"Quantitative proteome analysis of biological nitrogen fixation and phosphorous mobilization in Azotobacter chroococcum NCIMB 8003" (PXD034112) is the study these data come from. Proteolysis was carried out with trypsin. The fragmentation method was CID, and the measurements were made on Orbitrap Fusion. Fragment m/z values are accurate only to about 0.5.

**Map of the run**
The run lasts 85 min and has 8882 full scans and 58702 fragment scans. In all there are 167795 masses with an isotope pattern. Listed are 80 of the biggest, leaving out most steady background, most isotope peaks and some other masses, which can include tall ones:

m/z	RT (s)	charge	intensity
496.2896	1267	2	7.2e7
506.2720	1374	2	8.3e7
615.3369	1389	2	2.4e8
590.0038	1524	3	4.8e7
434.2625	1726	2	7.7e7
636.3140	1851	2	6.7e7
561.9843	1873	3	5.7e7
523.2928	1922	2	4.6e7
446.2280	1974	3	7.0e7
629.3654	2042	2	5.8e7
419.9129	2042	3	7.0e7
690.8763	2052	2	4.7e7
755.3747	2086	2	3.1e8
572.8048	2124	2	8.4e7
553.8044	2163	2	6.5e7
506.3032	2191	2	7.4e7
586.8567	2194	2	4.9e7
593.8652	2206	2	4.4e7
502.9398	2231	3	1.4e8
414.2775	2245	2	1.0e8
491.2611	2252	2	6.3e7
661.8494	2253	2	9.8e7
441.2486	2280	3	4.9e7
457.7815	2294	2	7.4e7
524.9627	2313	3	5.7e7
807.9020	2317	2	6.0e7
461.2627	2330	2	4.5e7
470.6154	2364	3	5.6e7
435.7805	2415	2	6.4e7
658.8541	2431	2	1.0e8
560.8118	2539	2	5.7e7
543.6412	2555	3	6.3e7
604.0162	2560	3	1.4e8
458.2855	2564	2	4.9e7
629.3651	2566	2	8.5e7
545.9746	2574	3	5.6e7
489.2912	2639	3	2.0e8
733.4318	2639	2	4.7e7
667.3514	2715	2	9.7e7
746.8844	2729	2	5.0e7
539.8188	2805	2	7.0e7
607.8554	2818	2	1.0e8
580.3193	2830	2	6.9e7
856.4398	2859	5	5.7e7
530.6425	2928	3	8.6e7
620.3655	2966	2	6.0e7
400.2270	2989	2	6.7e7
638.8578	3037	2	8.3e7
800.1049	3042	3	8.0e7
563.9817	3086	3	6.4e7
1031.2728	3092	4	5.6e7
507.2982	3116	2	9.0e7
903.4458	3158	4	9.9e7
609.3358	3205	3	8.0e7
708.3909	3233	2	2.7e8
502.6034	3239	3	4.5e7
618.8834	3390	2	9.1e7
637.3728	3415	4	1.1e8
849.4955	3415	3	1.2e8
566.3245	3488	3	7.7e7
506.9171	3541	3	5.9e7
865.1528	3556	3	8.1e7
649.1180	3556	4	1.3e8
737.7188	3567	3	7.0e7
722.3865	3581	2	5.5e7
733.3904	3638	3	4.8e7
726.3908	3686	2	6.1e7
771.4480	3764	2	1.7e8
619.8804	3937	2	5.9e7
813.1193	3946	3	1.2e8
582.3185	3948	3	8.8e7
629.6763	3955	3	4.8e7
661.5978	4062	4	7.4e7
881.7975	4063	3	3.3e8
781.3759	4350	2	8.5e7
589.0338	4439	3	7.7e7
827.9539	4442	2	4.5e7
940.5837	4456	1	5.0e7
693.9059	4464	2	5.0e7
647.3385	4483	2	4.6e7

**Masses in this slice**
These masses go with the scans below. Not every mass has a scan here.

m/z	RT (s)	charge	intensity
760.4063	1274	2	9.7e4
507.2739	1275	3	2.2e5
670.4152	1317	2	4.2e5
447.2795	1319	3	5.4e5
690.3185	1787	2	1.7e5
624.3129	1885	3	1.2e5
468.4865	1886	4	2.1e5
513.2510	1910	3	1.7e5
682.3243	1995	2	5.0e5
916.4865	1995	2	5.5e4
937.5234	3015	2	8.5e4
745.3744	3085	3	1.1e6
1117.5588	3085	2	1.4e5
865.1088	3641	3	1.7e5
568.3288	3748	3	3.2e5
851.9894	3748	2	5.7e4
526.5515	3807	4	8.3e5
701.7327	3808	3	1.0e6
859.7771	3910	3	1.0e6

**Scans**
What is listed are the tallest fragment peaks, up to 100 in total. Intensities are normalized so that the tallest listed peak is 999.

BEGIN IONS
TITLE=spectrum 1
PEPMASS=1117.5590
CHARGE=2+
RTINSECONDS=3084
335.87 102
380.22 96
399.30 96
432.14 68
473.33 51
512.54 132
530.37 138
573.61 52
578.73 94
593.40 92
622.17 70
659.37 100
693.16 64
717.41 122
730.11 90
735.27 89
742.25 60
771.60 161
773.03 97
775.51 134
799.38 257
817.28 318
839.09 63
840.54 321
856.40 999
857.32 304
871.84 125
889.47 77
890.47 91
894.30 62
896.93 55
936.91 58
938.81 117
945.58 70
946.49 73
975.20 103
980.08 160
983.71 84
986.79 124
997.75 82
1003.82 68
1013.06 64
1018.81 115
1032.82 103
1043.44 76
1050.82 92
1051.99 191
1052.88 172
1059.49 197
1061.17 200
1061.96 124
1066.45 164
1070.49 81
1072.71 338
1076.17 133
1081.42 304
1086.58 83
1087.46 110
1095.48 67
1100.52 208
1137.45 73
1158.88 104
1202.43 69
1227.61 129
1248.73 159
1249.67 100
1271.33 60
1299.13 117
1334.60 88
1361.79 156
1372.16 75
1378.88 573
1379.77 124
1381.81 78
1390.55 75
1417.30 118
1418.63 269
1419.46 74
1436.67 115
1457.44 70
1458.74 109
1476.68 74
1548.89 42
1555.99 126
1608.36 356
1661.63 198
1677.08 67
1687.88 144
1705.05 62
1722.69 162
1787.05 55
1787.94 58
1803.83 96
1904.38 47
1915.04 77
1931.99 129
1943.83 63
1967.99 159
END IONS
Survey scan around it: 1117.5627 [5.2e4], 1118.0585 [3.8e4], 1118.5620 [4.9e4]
Putative IDs:
- NQLRDNDFTALESAEVQQR (confidence 0.99)
Interpreted peaks: y(4) = 530.37; y(5) +E = 659.37; y(7) +SA = 817.28; y(8) +E = 946.49; y(9) +L = 1059.49; y(12) +FTA = 1378.88; y(15) +DND = 1722.69; b(7) = 856.40; b(16) = 1803.83; b(17) +Q = 1931.99; y(7)-H2O = 799.38; b(9)-H2O = 1086.58; b(9)-NH3 = 1087.46; b(15)-NH3 = 1687.88; b(17)-NH3 = 1915.04; b(7) M+1 = 857.32; y(12) M+1 = 1379.77

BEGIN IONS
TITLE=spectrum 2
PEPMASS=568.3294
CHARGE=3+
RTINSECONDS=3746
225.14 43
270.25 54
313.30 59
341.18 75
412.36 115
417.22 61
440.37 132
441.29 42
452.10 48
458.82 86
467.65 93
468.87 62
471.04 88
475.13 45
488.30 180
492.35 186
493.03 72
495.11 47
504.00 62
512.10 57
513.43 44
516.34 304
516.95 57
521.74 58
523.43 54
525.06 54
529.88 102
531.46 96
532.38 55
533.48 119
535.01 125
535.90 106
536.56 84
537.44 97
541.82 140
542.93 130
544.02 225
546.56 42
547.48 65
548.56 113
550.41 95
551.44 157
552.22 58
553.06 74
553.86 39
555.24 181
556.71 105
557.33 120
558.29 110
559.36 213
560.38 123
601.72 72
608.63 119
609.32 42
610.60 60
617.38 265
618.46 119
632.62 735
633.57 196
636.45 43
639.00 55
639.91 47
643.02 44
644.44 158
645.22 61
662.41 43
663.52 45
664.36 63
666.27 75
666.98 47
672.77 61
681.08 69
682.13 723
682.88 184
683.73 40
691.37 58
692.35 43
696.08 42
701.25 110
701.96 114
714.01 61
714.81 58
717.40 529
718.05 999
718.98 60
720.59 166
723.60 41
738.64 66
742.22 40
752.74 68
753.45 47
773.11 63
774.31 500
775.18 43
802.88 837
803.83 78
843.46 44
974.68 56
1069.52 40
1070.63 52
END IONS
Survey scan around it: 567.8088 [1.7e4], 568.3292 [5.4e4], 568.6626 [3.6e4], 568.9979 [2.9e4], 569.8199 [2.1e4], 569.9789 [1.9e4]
Putative IDs:
- VGLAVGHPELIEALER (confidence 0.99)
Interpreted peaks: y(3) +LER = 417.22; y(4) +A = 488.30; y(5) +E = 617.38; y(7) +LI = 843.46; y(9) +PE = 1069.52; y(11)^2 +GH = 632.62; y(12)^2 +V = 682.13; y(13)^2 +A = 717.40; y(14)^2 +L = 774.31; y(14)^3 = 516.34; y(15)^2 +G = 802.88; b(3) +VGL = 270.25; b(4) +A = 341.18; b(5) +V = 440.37; b(11)^2 = 544.02; b(12)^2 +E = 608.63; a(5) = 412.36; b(5) M+1 = 441.29; y(5) M+1 = 618.46

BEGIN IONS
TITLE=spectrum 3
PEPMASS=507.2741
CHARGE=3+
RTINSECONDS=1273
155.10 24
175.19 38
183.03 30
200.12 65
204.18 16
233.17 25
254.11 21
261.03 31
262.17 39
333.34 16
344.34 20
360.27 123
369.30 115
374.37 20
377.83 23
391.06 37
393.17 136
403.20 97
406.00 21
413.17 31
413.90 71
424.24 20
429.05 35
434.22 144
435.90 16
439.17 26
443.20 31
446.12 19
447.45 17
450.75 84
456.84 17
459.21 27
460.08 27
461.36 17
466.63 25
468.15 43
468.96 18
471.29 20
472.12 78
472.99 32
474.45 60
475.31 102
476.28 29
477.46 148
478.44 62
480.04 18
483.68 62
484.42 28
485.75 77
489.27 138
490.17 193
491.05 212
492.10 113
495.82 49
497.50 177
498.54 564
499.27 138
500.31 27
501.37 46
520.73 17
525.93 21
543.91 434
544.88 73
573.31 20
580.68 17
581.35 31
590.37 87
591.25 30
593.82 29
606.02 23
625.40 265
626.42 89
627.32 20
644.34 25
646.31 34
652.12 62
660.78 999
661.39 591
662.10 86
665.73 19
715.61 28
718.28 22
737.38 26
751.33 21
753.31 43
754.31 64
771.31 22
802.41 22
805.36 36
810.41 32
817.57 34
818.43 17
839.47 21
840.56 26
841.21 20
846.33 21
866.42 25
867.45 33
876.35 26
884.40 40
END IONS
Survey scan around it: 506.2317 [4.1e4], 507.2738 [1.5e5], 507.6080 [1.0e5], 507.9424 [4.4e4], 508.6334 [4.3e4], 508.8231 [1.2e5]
Putative IDs:
- AKAYPLASKDDQGR (confidence 0.99)
Interpreted peaks: y(1) +R = 175.19; y(3) +QG = 360.27; y(4) +D = 475.31; y(5) +D = 590.37; y(7) +SK = 805.36; y(7)^2 = 403.20; y(10)^2 +PLA = 543.91; y(11)^2 +Y = 625.40; y(12)^2 +A = 660.78; b(2) +AK = 200.12; b(4) +AY = 434.22; b(7) +PLA = 715.61; b(8) +S = 802.41; b(8)-H2O^2 or b(8)-NH3^2 = 393.17; y(4) M+1 = 476.28; y(5) M+1 = 591.25

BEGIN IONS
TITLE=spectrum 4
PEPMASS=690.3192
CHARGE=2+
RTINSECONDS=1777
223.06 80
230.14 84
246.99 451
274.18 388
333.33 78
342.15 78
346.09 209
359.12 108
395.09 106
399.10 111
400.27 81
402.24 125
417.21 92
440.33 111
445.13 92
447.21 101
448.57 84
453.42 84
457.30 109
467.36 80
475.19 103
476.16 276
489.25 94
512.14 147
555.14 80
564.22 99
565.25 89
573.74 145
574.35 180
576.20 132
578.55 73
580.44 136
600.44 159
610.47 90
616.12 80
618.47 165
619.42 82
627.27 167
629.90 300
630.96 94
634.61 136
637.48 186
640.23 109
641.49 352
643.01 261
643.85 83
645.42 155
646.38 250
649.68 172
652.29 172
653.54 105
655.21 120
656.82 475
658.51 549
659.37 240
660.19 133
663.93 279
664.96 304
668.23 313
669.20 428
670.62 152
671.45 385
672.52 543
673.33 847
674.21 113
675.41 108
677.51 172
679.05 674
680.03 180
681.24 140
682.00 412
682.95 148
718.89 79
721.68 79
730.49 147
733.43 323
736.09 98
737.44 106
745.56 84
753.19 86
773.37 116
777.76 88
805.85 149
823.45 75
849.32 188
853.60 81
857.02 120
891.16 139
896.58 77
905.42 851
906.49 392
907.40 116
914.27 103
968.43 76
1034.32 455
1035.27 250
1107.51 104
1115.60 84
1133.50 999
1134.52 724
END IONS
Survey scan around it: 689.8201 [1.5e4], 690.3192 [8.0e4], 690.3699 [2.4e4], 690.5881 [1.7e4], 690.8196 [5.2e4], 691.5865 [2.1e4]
Putative IDs:
- VM[+15.9949]VEGDDESQVR (confidence 0.99)
Interpreted peaks: y(2) +VR = 274.18; y(3) +Q = 402.24; y(4) +S = 489.25; y(5) +E = 618.47; y(6) +D = 733.43; y(8) +GD = 905.42; y(8)^2 = 453.42; y(9) +E = 1034.32; y(10) +V = 1133.50; b(2) +VM[+15.9949] = 246.99; b(3) +V = 346.09; b(4) +E = 475.19; b(4)-H2O = 457.30; a(4) = 447.21; y(5) M+1 = 619.42; y(8) M+1 = 906.49; y(9) M+1 = 1035.27; y(10) M+1 = 1134.52

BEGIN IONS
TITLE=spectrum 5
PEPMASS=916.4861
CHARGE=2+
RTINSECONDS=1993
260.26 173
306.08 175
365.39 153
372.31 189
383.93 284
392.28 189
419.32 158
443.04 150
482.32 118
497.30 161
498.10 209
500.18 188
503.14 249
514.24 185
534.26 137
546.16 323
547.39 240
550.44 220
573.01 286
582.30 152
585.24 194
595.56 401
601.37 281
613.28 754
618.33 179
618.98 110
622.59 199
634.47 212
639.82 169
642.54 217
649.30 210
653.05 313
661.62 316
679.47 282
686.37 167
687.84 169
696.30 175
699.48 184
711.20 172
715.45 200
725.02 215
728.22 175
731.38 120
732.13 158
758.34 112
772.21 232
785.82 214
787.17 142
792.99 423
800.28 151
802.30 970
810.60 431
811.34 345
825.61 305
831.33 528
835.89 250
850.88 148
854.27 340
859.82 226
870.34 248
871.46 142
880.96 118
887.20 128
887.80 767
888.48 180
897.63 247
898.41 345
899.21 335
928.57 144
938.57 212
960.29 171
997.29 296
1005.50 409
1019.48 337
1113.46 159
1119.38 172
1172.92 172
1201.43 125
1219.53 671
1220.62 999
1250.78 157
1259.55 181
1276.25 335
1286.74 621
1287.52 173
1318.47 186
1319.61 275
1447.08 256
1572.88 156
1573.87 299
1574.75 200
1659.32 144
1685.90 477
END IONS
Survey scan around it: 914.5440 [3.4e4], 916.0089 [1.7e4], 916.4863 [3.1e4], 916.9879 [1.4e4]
Putative IDs:
- ITGNKVTITQDDNGDIK (confidence 0.98)
Interpreted peaks: y(2) +IK = 260.26; y(5) +NGD = 546.16; y(6) +D = 661.62; y(9) +TQD = 1005.50; y(11) +TI = 1219.53; b(5) = 514.24; b(6) +V = 613.28; b(9) +TIT = 928.57; b(12) +QDD = 1286.74; b(15) +NGD = 1572.88; b(16) +I = 1685.90; y(7)-H2O = 758.34; b(5)-NH3 = 497.30; b(7)-H2O = 696.30; a(7) = 686.37

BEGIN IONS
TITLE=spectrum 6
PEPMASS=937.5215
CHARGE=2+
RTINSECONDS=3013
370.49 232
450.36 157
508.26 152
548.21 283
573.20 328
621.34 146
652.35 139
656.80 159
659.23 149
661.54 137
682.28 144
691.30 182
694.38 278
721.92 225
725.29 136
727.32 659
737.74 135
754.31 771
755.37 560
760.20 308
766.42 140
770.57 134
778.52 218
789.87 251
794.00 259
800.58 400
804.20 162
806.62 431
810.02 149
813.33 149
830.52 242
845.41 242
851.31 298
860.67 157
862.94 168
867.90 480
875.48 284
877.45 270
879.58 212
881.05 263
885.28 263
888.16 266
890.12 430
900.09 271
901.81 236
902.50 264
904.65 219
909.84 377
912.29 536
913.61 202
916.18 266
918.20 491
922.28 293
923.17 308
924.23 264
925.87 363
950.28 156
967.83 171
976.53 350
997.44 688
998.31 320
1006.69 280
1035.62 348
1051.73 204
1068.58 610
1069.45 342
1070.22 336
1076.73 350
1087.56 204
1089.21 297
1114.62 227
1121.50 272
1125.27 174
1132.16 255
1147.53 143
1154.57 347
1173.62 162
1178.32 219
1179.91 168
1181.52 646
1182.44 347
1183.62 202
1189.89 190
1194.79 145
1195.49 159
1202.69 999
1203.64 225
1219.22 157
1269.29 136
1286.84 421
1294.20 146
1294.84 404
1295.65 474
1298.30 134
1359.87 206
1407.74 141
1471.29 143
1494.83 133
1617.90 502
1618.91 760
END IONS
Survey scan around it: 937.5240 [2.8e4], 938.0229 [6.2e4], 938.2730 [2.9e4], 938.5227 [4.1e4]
Putative IDs:
- KQPLIIIAGADYGQGSSR (confidence 0.90)
Interpreted peaks: y(7) = 754.31; y(10) +GAD = 997.44; y(11) +A = 1068.58; y(12) +I = 1181.52; y(13) +I = 1294.84; y(14) +I = 1407.74; y(16) +PL = 1617.90; b(7) = 806.62; b(8) +A = 877.45; y(8)-H2O = 851.31; b(4)-NH3 = 450.36; b(8)-NH3 = 860.67; a(7) = 778.52; y(10) M+1 = 998.31; y(11) M+1 = 1069.45; y(12) M+1 = 1182.44

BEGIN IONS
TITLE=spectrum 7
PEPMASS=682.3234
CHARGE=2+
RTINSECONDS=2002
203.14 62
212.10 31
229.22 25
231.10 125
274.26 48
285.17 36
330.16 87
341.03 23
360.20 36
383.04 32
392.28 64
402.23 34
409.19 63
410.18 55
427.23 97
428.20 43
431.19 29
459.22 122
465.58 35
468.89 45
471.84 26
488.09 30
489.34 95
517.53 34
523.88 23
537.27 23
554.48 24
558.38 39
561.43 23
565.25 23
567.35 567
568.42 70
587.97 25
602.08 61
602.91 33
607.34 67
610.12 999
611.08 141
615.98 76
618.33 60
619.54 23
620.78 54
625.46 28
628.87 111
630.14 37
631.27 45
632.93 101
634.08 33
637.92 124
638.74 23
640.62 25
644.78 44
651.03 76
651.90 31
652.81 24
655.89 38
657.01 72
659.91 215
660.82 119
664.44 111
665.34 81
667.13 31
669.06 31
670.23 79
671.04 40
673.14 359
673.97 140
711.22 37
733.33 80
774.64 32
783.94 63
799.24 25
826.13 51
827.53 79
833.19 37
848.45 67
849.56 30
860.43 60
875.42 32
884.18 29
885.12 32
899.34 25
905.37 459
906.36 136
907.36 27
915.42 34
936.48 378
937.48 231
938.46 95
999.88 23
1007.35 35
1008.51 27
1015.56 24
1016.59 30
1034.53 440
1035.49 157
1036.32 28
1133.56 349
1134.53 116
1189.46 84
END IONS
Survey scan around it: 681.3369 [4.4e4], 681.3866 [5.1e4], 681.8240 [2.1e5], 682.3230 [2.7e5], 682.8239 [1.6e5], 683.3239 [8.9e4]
Compared with scan 4, the neutral mass is about 15.99 Da lighter. Recurring here: scan 4's y(2), y(3), y(4), y(5), y(6), y(8), y(9) and y(10). Shifted by that mass: that scan's b(2) to 231.10, b(3) to 330.16, b(4) to 459.22.
Putative IDs:
- VMVEGDDESQVR (confidence 0.99)
Interpreted peaks: y(2) +VR = 274.26; y(3) +Q = 402.23; y(4) +S = 489.34; y(5) +E = 618.33; y(6) +D = 733.33; y(7) +D = 848.45; y(8) +G = 905.37; y(9) +E = 1034.53; y(10) +V = 1133.56; y(10)^2 = 567.35; y(11)^2 +M = 632.93; b(2) +VM = 231.10; b(3) +V = 330.16; b(4) +E = 459.22; b(6) +GD = 631.27; b(8) +DE = 875.42; b(11) +SQV = 1189.46; a(2) = 203.14; a(4) = 431.19; p-H2O^2 = 673.14; y(7) M+1 = 849.56; y(8) M+1 = 906.36; y(9) M+1 = 1035.49; y(10) M+1 = 1134.53

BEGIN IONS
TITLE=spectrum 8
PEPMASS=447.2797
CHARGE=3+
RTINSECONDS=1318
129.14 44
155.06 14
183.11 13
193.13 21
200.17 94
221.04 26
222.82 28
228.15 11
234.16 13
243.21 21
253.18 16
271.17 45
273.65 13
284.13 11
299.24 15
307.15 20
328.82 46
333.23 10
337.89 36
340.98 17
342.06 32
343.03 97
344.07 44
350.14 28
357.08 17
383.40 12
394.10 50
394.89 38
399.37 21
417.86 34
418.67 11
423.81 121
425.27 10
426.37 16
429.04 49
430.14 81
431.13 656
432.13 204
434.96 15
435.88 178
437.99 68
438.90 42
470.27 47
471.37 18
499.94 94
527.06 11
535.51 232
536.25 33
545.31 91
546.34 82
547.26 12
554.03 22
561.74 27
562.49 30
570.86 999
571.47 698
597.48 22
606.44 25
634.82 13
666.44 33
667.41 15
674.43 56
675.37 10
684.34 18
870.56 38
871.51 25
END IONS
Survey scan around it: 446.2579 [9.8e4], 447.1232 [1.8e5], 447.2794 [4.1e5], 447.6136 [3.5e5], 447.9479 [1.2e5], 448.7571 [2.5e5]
Putative IDs:
- AKAAGAPVKVNVSK (confidence 0.99)
Interpreted peaks: y(5) = 546.34; y(6) +K = 674.43; y(6)^2 = 337.89; y(8) +PV = 870.56; y(8)^2 = 435.88; y(10)^2 +GA = 499.94; y(11)^2 +A = 535.51; y(12)^2 +A = 570.86; y(13)^3 +K = 423.81; b(2) +AK = 200.17; b(3) +A = 271.17; b(5) +AG = 399.37; b(6) +A = 470.27; b(8) +PV = 666.44; b(12)^2 = 554.03; b(13)^2 +S = 597.48; y(1)-H2O = 129.14; a(3) = 243.21; b(12)-NH3^2 or b(12)-H2O^2 = 545.31; b(6) M+1 = 471.37; y(5) M+1 = 547.26; b(8) M+1 = 667.41; y(6) M+1 = 675.37; y(8) M+1 = 871.51

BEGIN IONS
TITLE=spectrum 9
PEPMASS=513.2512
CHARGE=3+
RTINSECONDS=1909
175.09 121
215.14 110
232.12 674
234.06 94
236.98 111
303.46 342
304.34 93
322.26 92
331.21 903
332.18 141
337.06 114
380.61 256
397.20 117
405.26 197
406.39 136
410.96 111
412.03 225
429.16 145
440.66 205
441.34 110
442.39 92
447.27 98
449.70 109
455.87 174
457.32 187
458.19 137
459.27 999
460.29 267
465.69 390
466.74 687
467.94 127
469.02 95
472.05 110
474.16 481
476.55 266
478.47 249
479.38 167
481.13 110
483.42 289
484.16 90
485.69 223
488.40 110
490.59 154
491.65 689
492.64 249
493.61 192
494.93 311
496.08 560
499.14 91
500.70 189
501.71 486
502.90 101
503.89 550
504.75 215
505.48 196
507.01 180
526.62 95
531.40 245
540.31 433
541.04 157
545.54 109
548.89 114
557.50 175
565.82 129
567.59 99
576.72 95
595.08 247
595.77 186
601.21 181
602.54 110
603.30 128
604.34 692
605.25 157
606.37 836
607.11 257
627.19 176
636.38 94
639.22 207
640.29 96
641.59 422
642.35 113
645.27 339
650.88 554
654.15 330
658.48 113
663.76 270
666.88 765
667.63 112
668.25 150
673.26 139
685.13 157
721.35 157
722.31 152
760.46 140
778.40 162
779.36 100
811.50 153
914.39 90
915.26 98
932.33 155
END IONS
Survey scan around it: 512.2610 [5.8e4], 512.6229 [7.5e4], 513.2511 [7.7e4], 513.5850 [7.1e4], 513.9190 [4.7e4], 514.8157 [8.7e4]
Putative IDs:
- LRQC[+57.0215]DSGDFQVGR (confidence 0.99)
Interpreted peaks: y(1) +R = 175.09; y(2) +G = 232.12; y(3) +V = 331.21; y(4) +Q = 459.27; y(5) +F = 606.37; y(6) +D = 721.35; y(7) +G = 778.40; b(8) = 932.33; b(8)^2 = 466.74; b(9)^2 +F = 540.31; b(10)^2 +Q = 604.34; b(11)^2 +V = 654.15; y(4) M+1 = 460.29; y(7) M+1 = 779.36

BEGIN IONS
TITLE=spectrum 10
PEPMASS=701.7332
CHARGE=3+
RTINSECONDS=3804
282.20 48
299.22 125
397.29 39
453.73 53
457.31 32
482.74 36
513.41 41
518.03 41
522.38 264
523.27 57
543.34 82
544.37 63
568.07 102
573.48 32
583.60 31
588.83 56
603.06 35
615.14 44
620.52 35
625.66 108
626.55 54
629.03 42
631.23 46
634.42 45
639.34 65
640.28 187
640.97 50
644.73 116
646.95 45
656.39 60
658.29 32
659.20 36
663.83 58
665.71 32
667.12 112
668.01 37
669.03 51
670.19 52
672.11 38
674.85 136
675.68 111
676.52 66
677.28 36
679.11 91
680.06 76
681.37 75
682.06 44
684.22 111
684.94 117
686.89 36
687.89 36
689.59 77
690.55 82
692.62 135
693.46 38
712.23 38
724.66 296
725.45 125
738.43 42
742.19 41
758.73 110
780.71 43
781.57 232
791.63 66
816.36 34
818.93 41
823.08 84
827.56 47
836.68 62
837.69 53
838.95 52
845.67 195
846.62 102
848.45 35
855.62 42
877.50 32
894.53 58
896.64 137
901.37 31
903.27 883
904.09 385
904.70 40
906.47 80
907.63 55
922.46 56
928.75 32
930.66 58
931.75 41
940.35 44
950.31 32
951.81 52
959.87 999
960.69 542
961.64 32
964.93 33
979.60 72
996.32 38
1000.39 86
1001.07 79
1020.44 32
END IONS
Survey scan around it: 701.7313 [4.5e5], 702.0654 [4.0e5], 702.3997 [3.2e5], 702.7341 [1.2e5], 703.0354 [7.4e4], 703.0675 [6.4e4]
Putative IDs:
- NALDEIVVDGIKTNVPLHR (confidence 0.99)
Interpreted peaks: y(4) = 522.38; y(10)^2 = 568.07; y(12)^2 +VD = 674.85; y(13)^2 +V = 724.66; y(15)^2 +EI = 845.67; y(16)^2 +D = 903.27; y(17)^2 +L = 959.87; y(17)^3 = 640.28; b(3) +NAL = 299.22; b(5) +DE = 543.34; b(6) +I = 656.39; b(13)^2 = 684.94; b(17)^2 = 896.64; y(11)^2 or b(12)-H2O^2 = 625.66; y(4) M+1 = 523.27

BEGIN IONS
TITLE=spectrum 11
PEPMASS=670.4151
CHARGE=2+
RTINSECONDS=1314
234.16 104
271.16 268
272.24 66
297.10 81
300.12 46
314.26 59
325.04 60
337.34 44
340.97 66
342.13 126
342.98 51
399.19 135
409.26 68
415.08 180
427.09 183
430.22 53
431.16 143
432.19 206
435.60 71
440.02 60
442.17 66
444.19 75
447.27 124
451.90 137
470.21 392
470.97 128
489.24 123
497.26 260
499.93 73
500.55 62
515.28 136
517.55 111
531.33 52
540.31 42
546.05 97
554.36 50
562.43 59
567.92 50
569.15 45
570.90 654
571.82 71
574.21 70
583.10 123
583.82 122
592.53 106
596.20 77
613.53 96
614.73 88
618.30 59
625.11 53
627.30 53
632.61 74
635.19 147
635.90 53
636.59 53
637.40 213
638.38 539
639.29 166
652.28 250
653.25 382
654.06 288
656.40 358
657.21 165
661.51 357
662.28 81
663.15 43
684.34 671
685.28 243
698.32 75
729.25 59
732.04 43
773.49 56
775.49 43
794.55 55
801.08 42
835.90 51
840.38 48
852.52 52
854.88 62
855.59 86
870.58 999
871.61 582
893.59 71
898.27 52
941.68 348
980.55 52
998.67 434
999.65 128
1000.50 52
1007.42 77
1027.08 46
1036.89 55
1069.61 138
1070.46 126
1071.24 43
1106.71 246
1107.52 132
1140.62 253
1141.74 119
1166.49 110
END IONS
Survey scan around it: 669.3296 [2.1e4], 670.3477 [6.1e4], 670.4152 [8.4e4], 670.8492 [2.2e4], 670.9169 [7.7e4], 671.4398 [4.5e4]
The same neutral mass as scan 8, at another charge and at about the same time. Recurring here: that scan's b(3), b(5), b(6), y(8) and y(12)^2.
Putative IDs:
- AKAAGAPVKVNVSK (confidence 0.99)
Interpreted peaks: y(2) +SK = 234.16; y(4) +NV = 447.27; y(7) +VKV = 773.49; y(8) +P = 870.58; y(9) +A = 941.68; y(10) +G = 998.67; y(11) +A = 1069.61; y(12) +A = 1140.62; y(12)^2 = 570.90; y(13)^2 +K = 635.19; b(3) +AKA = 271.16; b(4) +A = 342.13; b(5) +G = 399.19; b(6) +A = 470.21; b(9) +PVK = 794.55; b(10) +V = 893.59; b(12) +NV = 1106.71; y(4)-NH3 = 430.22; y(6)-H2O = 656.40; y(8)-H2O = 852.52; y(10)-H2O = 980.55; a(4) = 314.26; p-H2O^2 = 661.51; y(6)-H2O M+1 = 657.21; y(8) M+1 = 871.61; y(10) M+1 = 999.65; b(12) M+1 = 1107.52; y(12) M+1 = 1141.74

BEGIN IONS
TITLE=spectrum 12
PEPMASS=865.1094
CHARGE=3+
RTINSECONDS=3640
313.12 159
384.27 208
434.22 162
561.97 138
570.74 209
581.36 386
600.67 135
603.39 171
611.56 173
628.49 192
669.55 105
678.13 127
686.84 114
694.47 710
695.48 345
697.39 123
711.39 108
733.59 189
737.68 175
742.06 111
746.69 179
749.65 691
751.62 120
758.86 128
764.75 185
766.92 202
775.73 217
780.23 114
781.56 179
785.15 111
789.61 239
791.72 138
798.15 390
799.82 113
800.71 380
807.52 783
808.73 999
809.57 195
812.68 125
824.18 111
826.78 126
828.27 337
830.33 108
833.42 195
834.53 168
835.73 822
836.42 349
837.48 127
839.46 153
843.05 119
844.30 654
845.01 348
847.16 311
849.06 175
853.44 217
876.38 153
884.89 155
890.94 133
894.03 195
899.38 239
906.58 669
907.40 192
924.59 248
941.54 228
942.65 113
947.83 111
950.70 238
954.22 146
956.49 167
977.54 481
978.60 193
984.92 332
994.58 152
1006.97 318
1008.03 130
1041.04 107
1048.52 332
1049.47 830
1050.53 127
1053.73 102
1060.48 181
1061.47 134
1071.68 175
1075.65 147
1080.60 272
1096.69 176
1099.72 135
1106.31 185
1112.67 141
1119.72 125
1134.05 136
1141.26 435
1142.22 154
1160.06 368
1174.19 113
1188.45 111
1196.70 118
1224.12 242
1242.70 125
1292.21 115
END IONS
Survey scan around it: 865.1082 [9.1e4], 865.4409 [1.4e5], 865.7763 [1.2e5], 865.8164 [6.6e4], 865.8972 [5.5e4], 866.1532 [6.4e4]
Putative IDs:
- KDGSVTAGNASSLNDGAAAVLLM[+15.9949]SAEK (confidence 0.50)
- KDGSVTAGNASSINDGAAAVLLM[+15.9949]SAEK (confidence 0.50)
The I/L forms fit the peaks equally well.
Interpreted peaks (top candidate): y(4) = 434.22; y(5) +M[+15.9949] = 581.36; y(6) +L = 694.47; y(7) +L = 807.52; y(8) +V = 906.58; y(9) +A = 977.54; y(10) +A = 1048.52; y(11) +A = 1119.72; y(17)^2 = 847.16; b(12) = 1075.65; b(18)^2 = 808.73; b(19)^2 +A = 844.30; b(20)^2 +V = 894.03; b(21)^2 +L = 950.70; b(22)^2 +L = 1006.97; b(23)^2 +M[+15.9949] = 1080.60; b(25)^2 +SA = 1160.06; b(26)^2 or y(26)-H2O^2 = 1224.12; y(6) M+1 = 695.48; y(8) M+1 = 907.40; y(9) M+1 = 978.60

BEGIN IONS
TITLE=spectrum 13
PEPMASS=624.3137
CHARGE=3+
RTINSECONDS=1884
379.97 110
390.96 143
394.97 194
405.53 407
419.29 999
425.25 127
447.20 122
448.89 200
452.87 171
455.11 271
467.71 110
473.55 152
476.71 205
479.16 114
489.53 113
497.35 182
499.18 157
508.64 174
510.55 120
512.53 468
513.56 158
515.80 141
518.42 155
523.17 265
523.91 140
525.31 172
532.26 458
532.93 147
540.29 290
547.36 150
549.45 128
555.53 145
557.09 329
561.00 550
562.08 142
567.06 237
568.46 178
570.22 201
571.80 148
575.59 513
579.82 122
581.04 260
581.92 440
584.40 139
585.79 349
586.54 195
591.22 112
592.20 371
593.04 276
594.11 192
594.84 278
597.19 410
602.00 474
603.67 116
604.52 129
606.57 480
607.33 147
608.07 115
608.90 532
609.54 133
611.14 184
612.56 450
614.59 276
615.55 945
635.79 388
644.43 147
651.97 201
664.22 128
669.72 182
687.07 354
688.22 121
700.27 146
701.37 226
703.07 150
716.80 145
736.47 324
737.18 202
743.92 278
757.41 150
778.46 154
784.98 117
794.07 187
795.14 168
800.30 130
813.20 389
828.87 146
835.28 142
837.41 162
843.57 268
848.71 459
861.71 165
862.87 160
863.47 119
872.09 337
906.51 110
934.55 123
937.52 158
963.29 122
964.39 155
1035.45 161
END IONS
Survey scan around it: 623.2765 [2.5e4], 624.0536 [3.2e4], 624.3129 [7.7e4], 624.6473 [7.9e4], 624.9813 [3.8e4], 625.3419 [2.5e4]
Putative IDs:
- DLFRPAHADYTYHHK (confidence 0.98)
Interpreted peaks: y(4) = 584.40; y(7) +DYT = 963.29; y(9)^2 +HA = 586.54; b(4) = 532.26; b(6) +PA = 700.27; b(7) +H = 837.41; b(7)^2 = 419.29; b(9)^2 +AD = 512.53; b(11)^2 +YT = 644.43

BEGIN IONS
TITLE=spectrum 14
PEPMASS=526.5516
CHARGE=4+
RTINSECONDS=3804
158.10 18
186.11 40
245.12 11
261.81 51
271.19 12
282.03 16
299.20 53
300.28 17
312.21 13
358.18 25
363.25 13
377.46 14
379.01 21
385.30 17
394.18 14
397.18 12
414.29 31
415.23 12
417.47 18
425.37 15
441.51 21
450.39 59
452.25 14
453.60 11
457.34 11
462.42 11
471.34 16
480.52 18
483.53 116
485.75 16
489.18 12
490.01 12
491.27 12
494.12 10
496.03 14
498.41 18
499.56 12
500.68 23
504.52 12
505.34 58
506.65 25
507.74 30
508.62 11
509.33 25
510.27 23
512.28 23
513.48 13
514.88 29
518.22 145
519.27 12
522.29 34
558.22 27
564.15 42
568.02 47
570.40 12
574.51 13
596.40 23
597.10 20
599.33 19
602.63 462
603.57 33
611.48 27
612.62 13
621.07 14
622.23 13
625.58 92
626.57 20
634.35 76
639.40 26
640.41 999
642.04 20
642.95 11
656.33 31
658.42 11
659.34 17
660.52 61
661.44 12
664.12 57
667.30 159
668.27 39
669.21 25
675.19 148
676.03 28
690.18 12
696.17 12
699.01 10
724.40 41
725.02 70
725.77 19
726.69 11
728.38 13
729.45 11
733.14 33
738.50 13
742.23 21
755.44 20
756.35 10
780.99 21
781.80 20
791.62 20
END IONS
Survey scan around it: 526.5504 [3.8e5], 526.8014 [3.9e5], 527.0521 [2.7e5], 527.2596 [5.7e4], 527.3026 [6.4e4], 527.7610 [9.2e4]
The same neutral mass as scan 10, at another charge and at about the same time. The peaks in common include scan 10's b(3), b(6), y(4), y(10)^2, y(12)^2, y(13)^2 and y(17)^3.
Putative IDs:
- NALDEIVVDGIKTNVPLHR (confidence 0.99)
Interpreted peaks: y(4) = 522.29; y(10)^2 = 568.02; y(12)^2 +VD = 675.19; y(13)^2 +V = 724.40; y(13)^3 = 483.53; y(14)^2 +I = 780.99; y(16)^3 +DE = 602.63; y(17)^3 +L = 640.41; b(2) +NA = 186.11; b(3) +L = 299.20; b(4) +D = 414.29; b(6) +EI = 656.33; b(7) +V = 755.44; y(11)^2 or b(12)-H2O^2 = 625.58; b(7) M+1 = 756.35

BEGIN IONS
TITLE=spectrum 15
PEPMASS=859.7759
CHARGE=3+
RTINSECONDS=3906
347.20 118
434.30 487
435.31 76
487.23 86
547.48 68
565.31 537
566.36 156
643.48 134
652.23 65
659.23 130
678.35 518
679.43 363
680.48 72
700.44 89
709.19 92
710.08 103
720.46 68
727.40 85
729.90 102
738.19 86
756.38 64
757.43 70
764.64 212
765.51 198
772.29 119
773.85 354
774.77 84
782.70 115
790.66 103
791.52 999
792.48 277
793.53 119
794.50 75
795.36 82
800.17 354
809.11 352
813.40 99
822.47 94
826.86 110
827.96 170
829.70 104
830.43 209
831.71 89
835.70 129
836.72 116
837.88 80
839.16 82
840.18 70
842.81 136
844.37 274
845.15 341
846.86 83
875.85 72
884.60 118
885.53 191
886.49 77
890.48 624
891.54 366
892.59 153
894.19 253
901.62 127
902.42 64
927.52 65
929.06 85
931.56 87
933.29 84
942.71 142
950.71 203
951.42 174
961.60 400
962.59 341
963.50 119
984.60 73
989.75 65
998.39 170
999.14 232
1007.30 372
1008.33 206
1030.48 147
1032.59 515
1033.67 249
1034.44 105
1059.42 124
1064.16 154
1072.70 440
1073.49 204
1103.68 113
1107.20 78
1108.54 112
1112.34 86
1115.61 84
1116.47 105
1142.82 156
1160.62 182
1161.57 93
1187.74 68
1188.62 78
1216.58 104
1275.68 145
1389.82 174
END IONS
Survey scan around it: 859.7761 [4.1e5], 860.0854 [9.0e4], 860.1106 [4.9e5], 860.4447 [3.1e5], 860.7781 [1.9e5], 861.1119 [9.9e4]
Putative IDs:
- KDGSVTAGNASSLNDGAAAVLLMSAEK (confidence 0.50)
- KDGSVTAGNASSINDGAAAVLLMSAEK (confidence 0.50)
The I/L forms fit the peaks equally well.
Interpreted peaks (top candidate): y(3) +AEK = 347.20; y(4) +S = 434.30; y(5) +M = 565.31; y(6) +L = 678.35; y(7) +L = 791.52; y(8) +V = 890.48; y(9) +A = 961.60; y(10) +A = 1032.59; y(11) +A = 1103.68; y(12) +G = 1160.62; y(13) +D = 1275.68; y(14) +N = 1389.82; y(16)^2 +SL = 795.36; y(17)^2 +S = 839.16; y(19)^2 +NA = 931.56; b(5) = 487.23; b(9) = 830.43; b(10) +A = 901.62; b(13) +SSL = 1188.62; b(16)^2 +NDG = 738.19; b(17)^2 +A = 773.85; b(18)^2 +A = 809.11; b(19)^2 +A = 844.37; b(20)^2 +V = 894.19; b(21)^2 +L = 950.71; b(22)^2 +L = 1007.30; b(23)^2 +M = 1072.70; b(9)-NH3 = 813.40; b(24)-H2O^2 = 1107.20; y(4) M+1 = 435.31; y(5) M+1 = 566.36; y(7) M+1 = 792.48; y(8) M+1 = 891.54; b(10) M+1 = 902.42; y(10) M+1 = 1033.67; y(12) M+1 = 1161.57

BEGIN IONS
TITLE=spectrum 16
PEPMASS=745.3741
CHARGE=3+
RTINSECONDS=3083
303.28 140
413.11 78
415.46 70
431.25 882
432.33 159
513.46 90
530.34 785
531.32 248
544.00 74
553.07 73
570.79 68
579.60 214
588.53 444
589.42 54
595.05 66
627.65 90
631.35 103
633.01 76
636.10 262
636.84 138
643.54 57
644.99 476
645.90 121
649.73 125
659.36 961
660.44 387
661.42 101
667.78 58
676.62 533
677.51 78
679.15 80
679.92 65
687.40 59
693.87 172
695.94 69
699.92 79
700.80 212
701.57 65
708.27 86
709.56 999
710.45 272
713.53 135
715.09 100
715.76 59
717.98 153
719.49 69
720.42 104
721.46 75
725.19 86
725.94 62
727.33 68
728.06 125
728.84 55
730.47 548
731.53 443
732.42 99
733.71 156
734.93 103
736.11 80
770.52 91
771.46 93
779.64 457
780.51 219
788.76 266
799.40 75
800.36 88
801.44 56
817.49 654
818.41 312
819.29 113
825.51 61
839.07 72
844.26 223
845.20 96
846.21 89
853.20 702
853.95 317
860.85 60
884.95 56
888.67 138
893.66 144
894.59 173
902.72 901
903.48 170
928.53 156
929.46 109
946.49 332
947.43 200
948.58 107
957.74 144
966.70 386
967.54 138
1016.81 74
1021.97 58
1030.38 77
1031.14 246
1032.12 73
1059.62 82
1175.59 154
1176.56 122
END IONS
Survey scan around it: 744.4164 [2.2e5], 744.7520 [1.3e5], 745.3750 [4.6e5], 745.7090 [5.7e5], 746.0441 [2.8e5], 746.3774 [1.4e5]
Same neutral mass as scan 1, at another charge and at about the same time. Shared peaks include that scan's y(4), y(5), y(7), y(8) and y(9).
Putative IDs:
- NQLRDNDFTALESAEVQQR (confidence 0.99)
Interpreted peaks: y(2) +QR = 303.28; y(3) +Q = 431.25; y(4) +V = 530.34; y(5) +E = 659.36; y(6) +A = 730.47; y(7) +S = 817.49; y(8) +E = 946.49; y(9) +L = 1059.62; b(10) = 1175.59; b(10)^2 = 588.53; b(11)^2 +L = 644.99; b(12)^2 +E = 709.56; b(15)^2 +SAE = 853.20; b(16)^2 +V = 902.72; b(17)^2 +Q = 966.70; y(7)-H2O = 799.40; b(14)-H2O^2 = 779.64; y(3) M+1 = 432.33; y(4) M+1 = 531.32; y(5) M+1 = 660.44; y(7) M+1 = 818.41; y(8) M+1 = 947.43; b(10) M+1 = 1176.56

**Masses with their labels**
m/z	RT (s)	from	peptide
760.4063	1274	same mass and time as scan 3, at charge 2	AKAYPLASKDDQGR
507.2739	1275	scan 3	AKAYPLASKDDQGR
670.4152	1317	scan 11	AKAAGAPVKVNVSK
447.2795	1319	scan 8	AKAAGAPVKVNVSK
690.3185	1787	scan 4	VM[+15.9949]VEGDDESQVR
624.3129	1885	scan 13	DLFRPAHADYTYHHK
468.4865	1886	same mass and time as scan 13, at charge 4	DLFRPAHADYTYHHK
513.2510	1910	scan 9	LRQC[+57.0215]DSGDFQVGR
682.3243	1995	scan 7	VMVEGDDESQVR
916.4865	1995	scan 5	ITGNKVTITQDDNGDIK
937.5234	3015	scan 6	KQPLIIIAGADYGQGSSR
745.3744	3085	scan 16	NQLRDNDFTALESAEVQQR
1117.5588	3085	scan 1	NQLRDNDFTALESAEVQQR
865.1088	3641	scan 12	KDGSVTAGNASSLNDGAAAVLLM[+15.9949]SAEK (I or L uncertain)
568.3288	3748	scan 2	VGLAVGHPELIEALER
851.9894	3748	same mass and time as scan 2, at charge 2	VGLAVGHPELIEALER
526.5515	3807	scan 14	NALDEIVVDGIKTNVPLHR
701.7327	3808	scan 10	NALDEIVVDGIKTNVPLHR
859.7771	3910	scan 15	KDGSVTAGNASSLNDGAAAVLLMSAEK (I or L uncertain)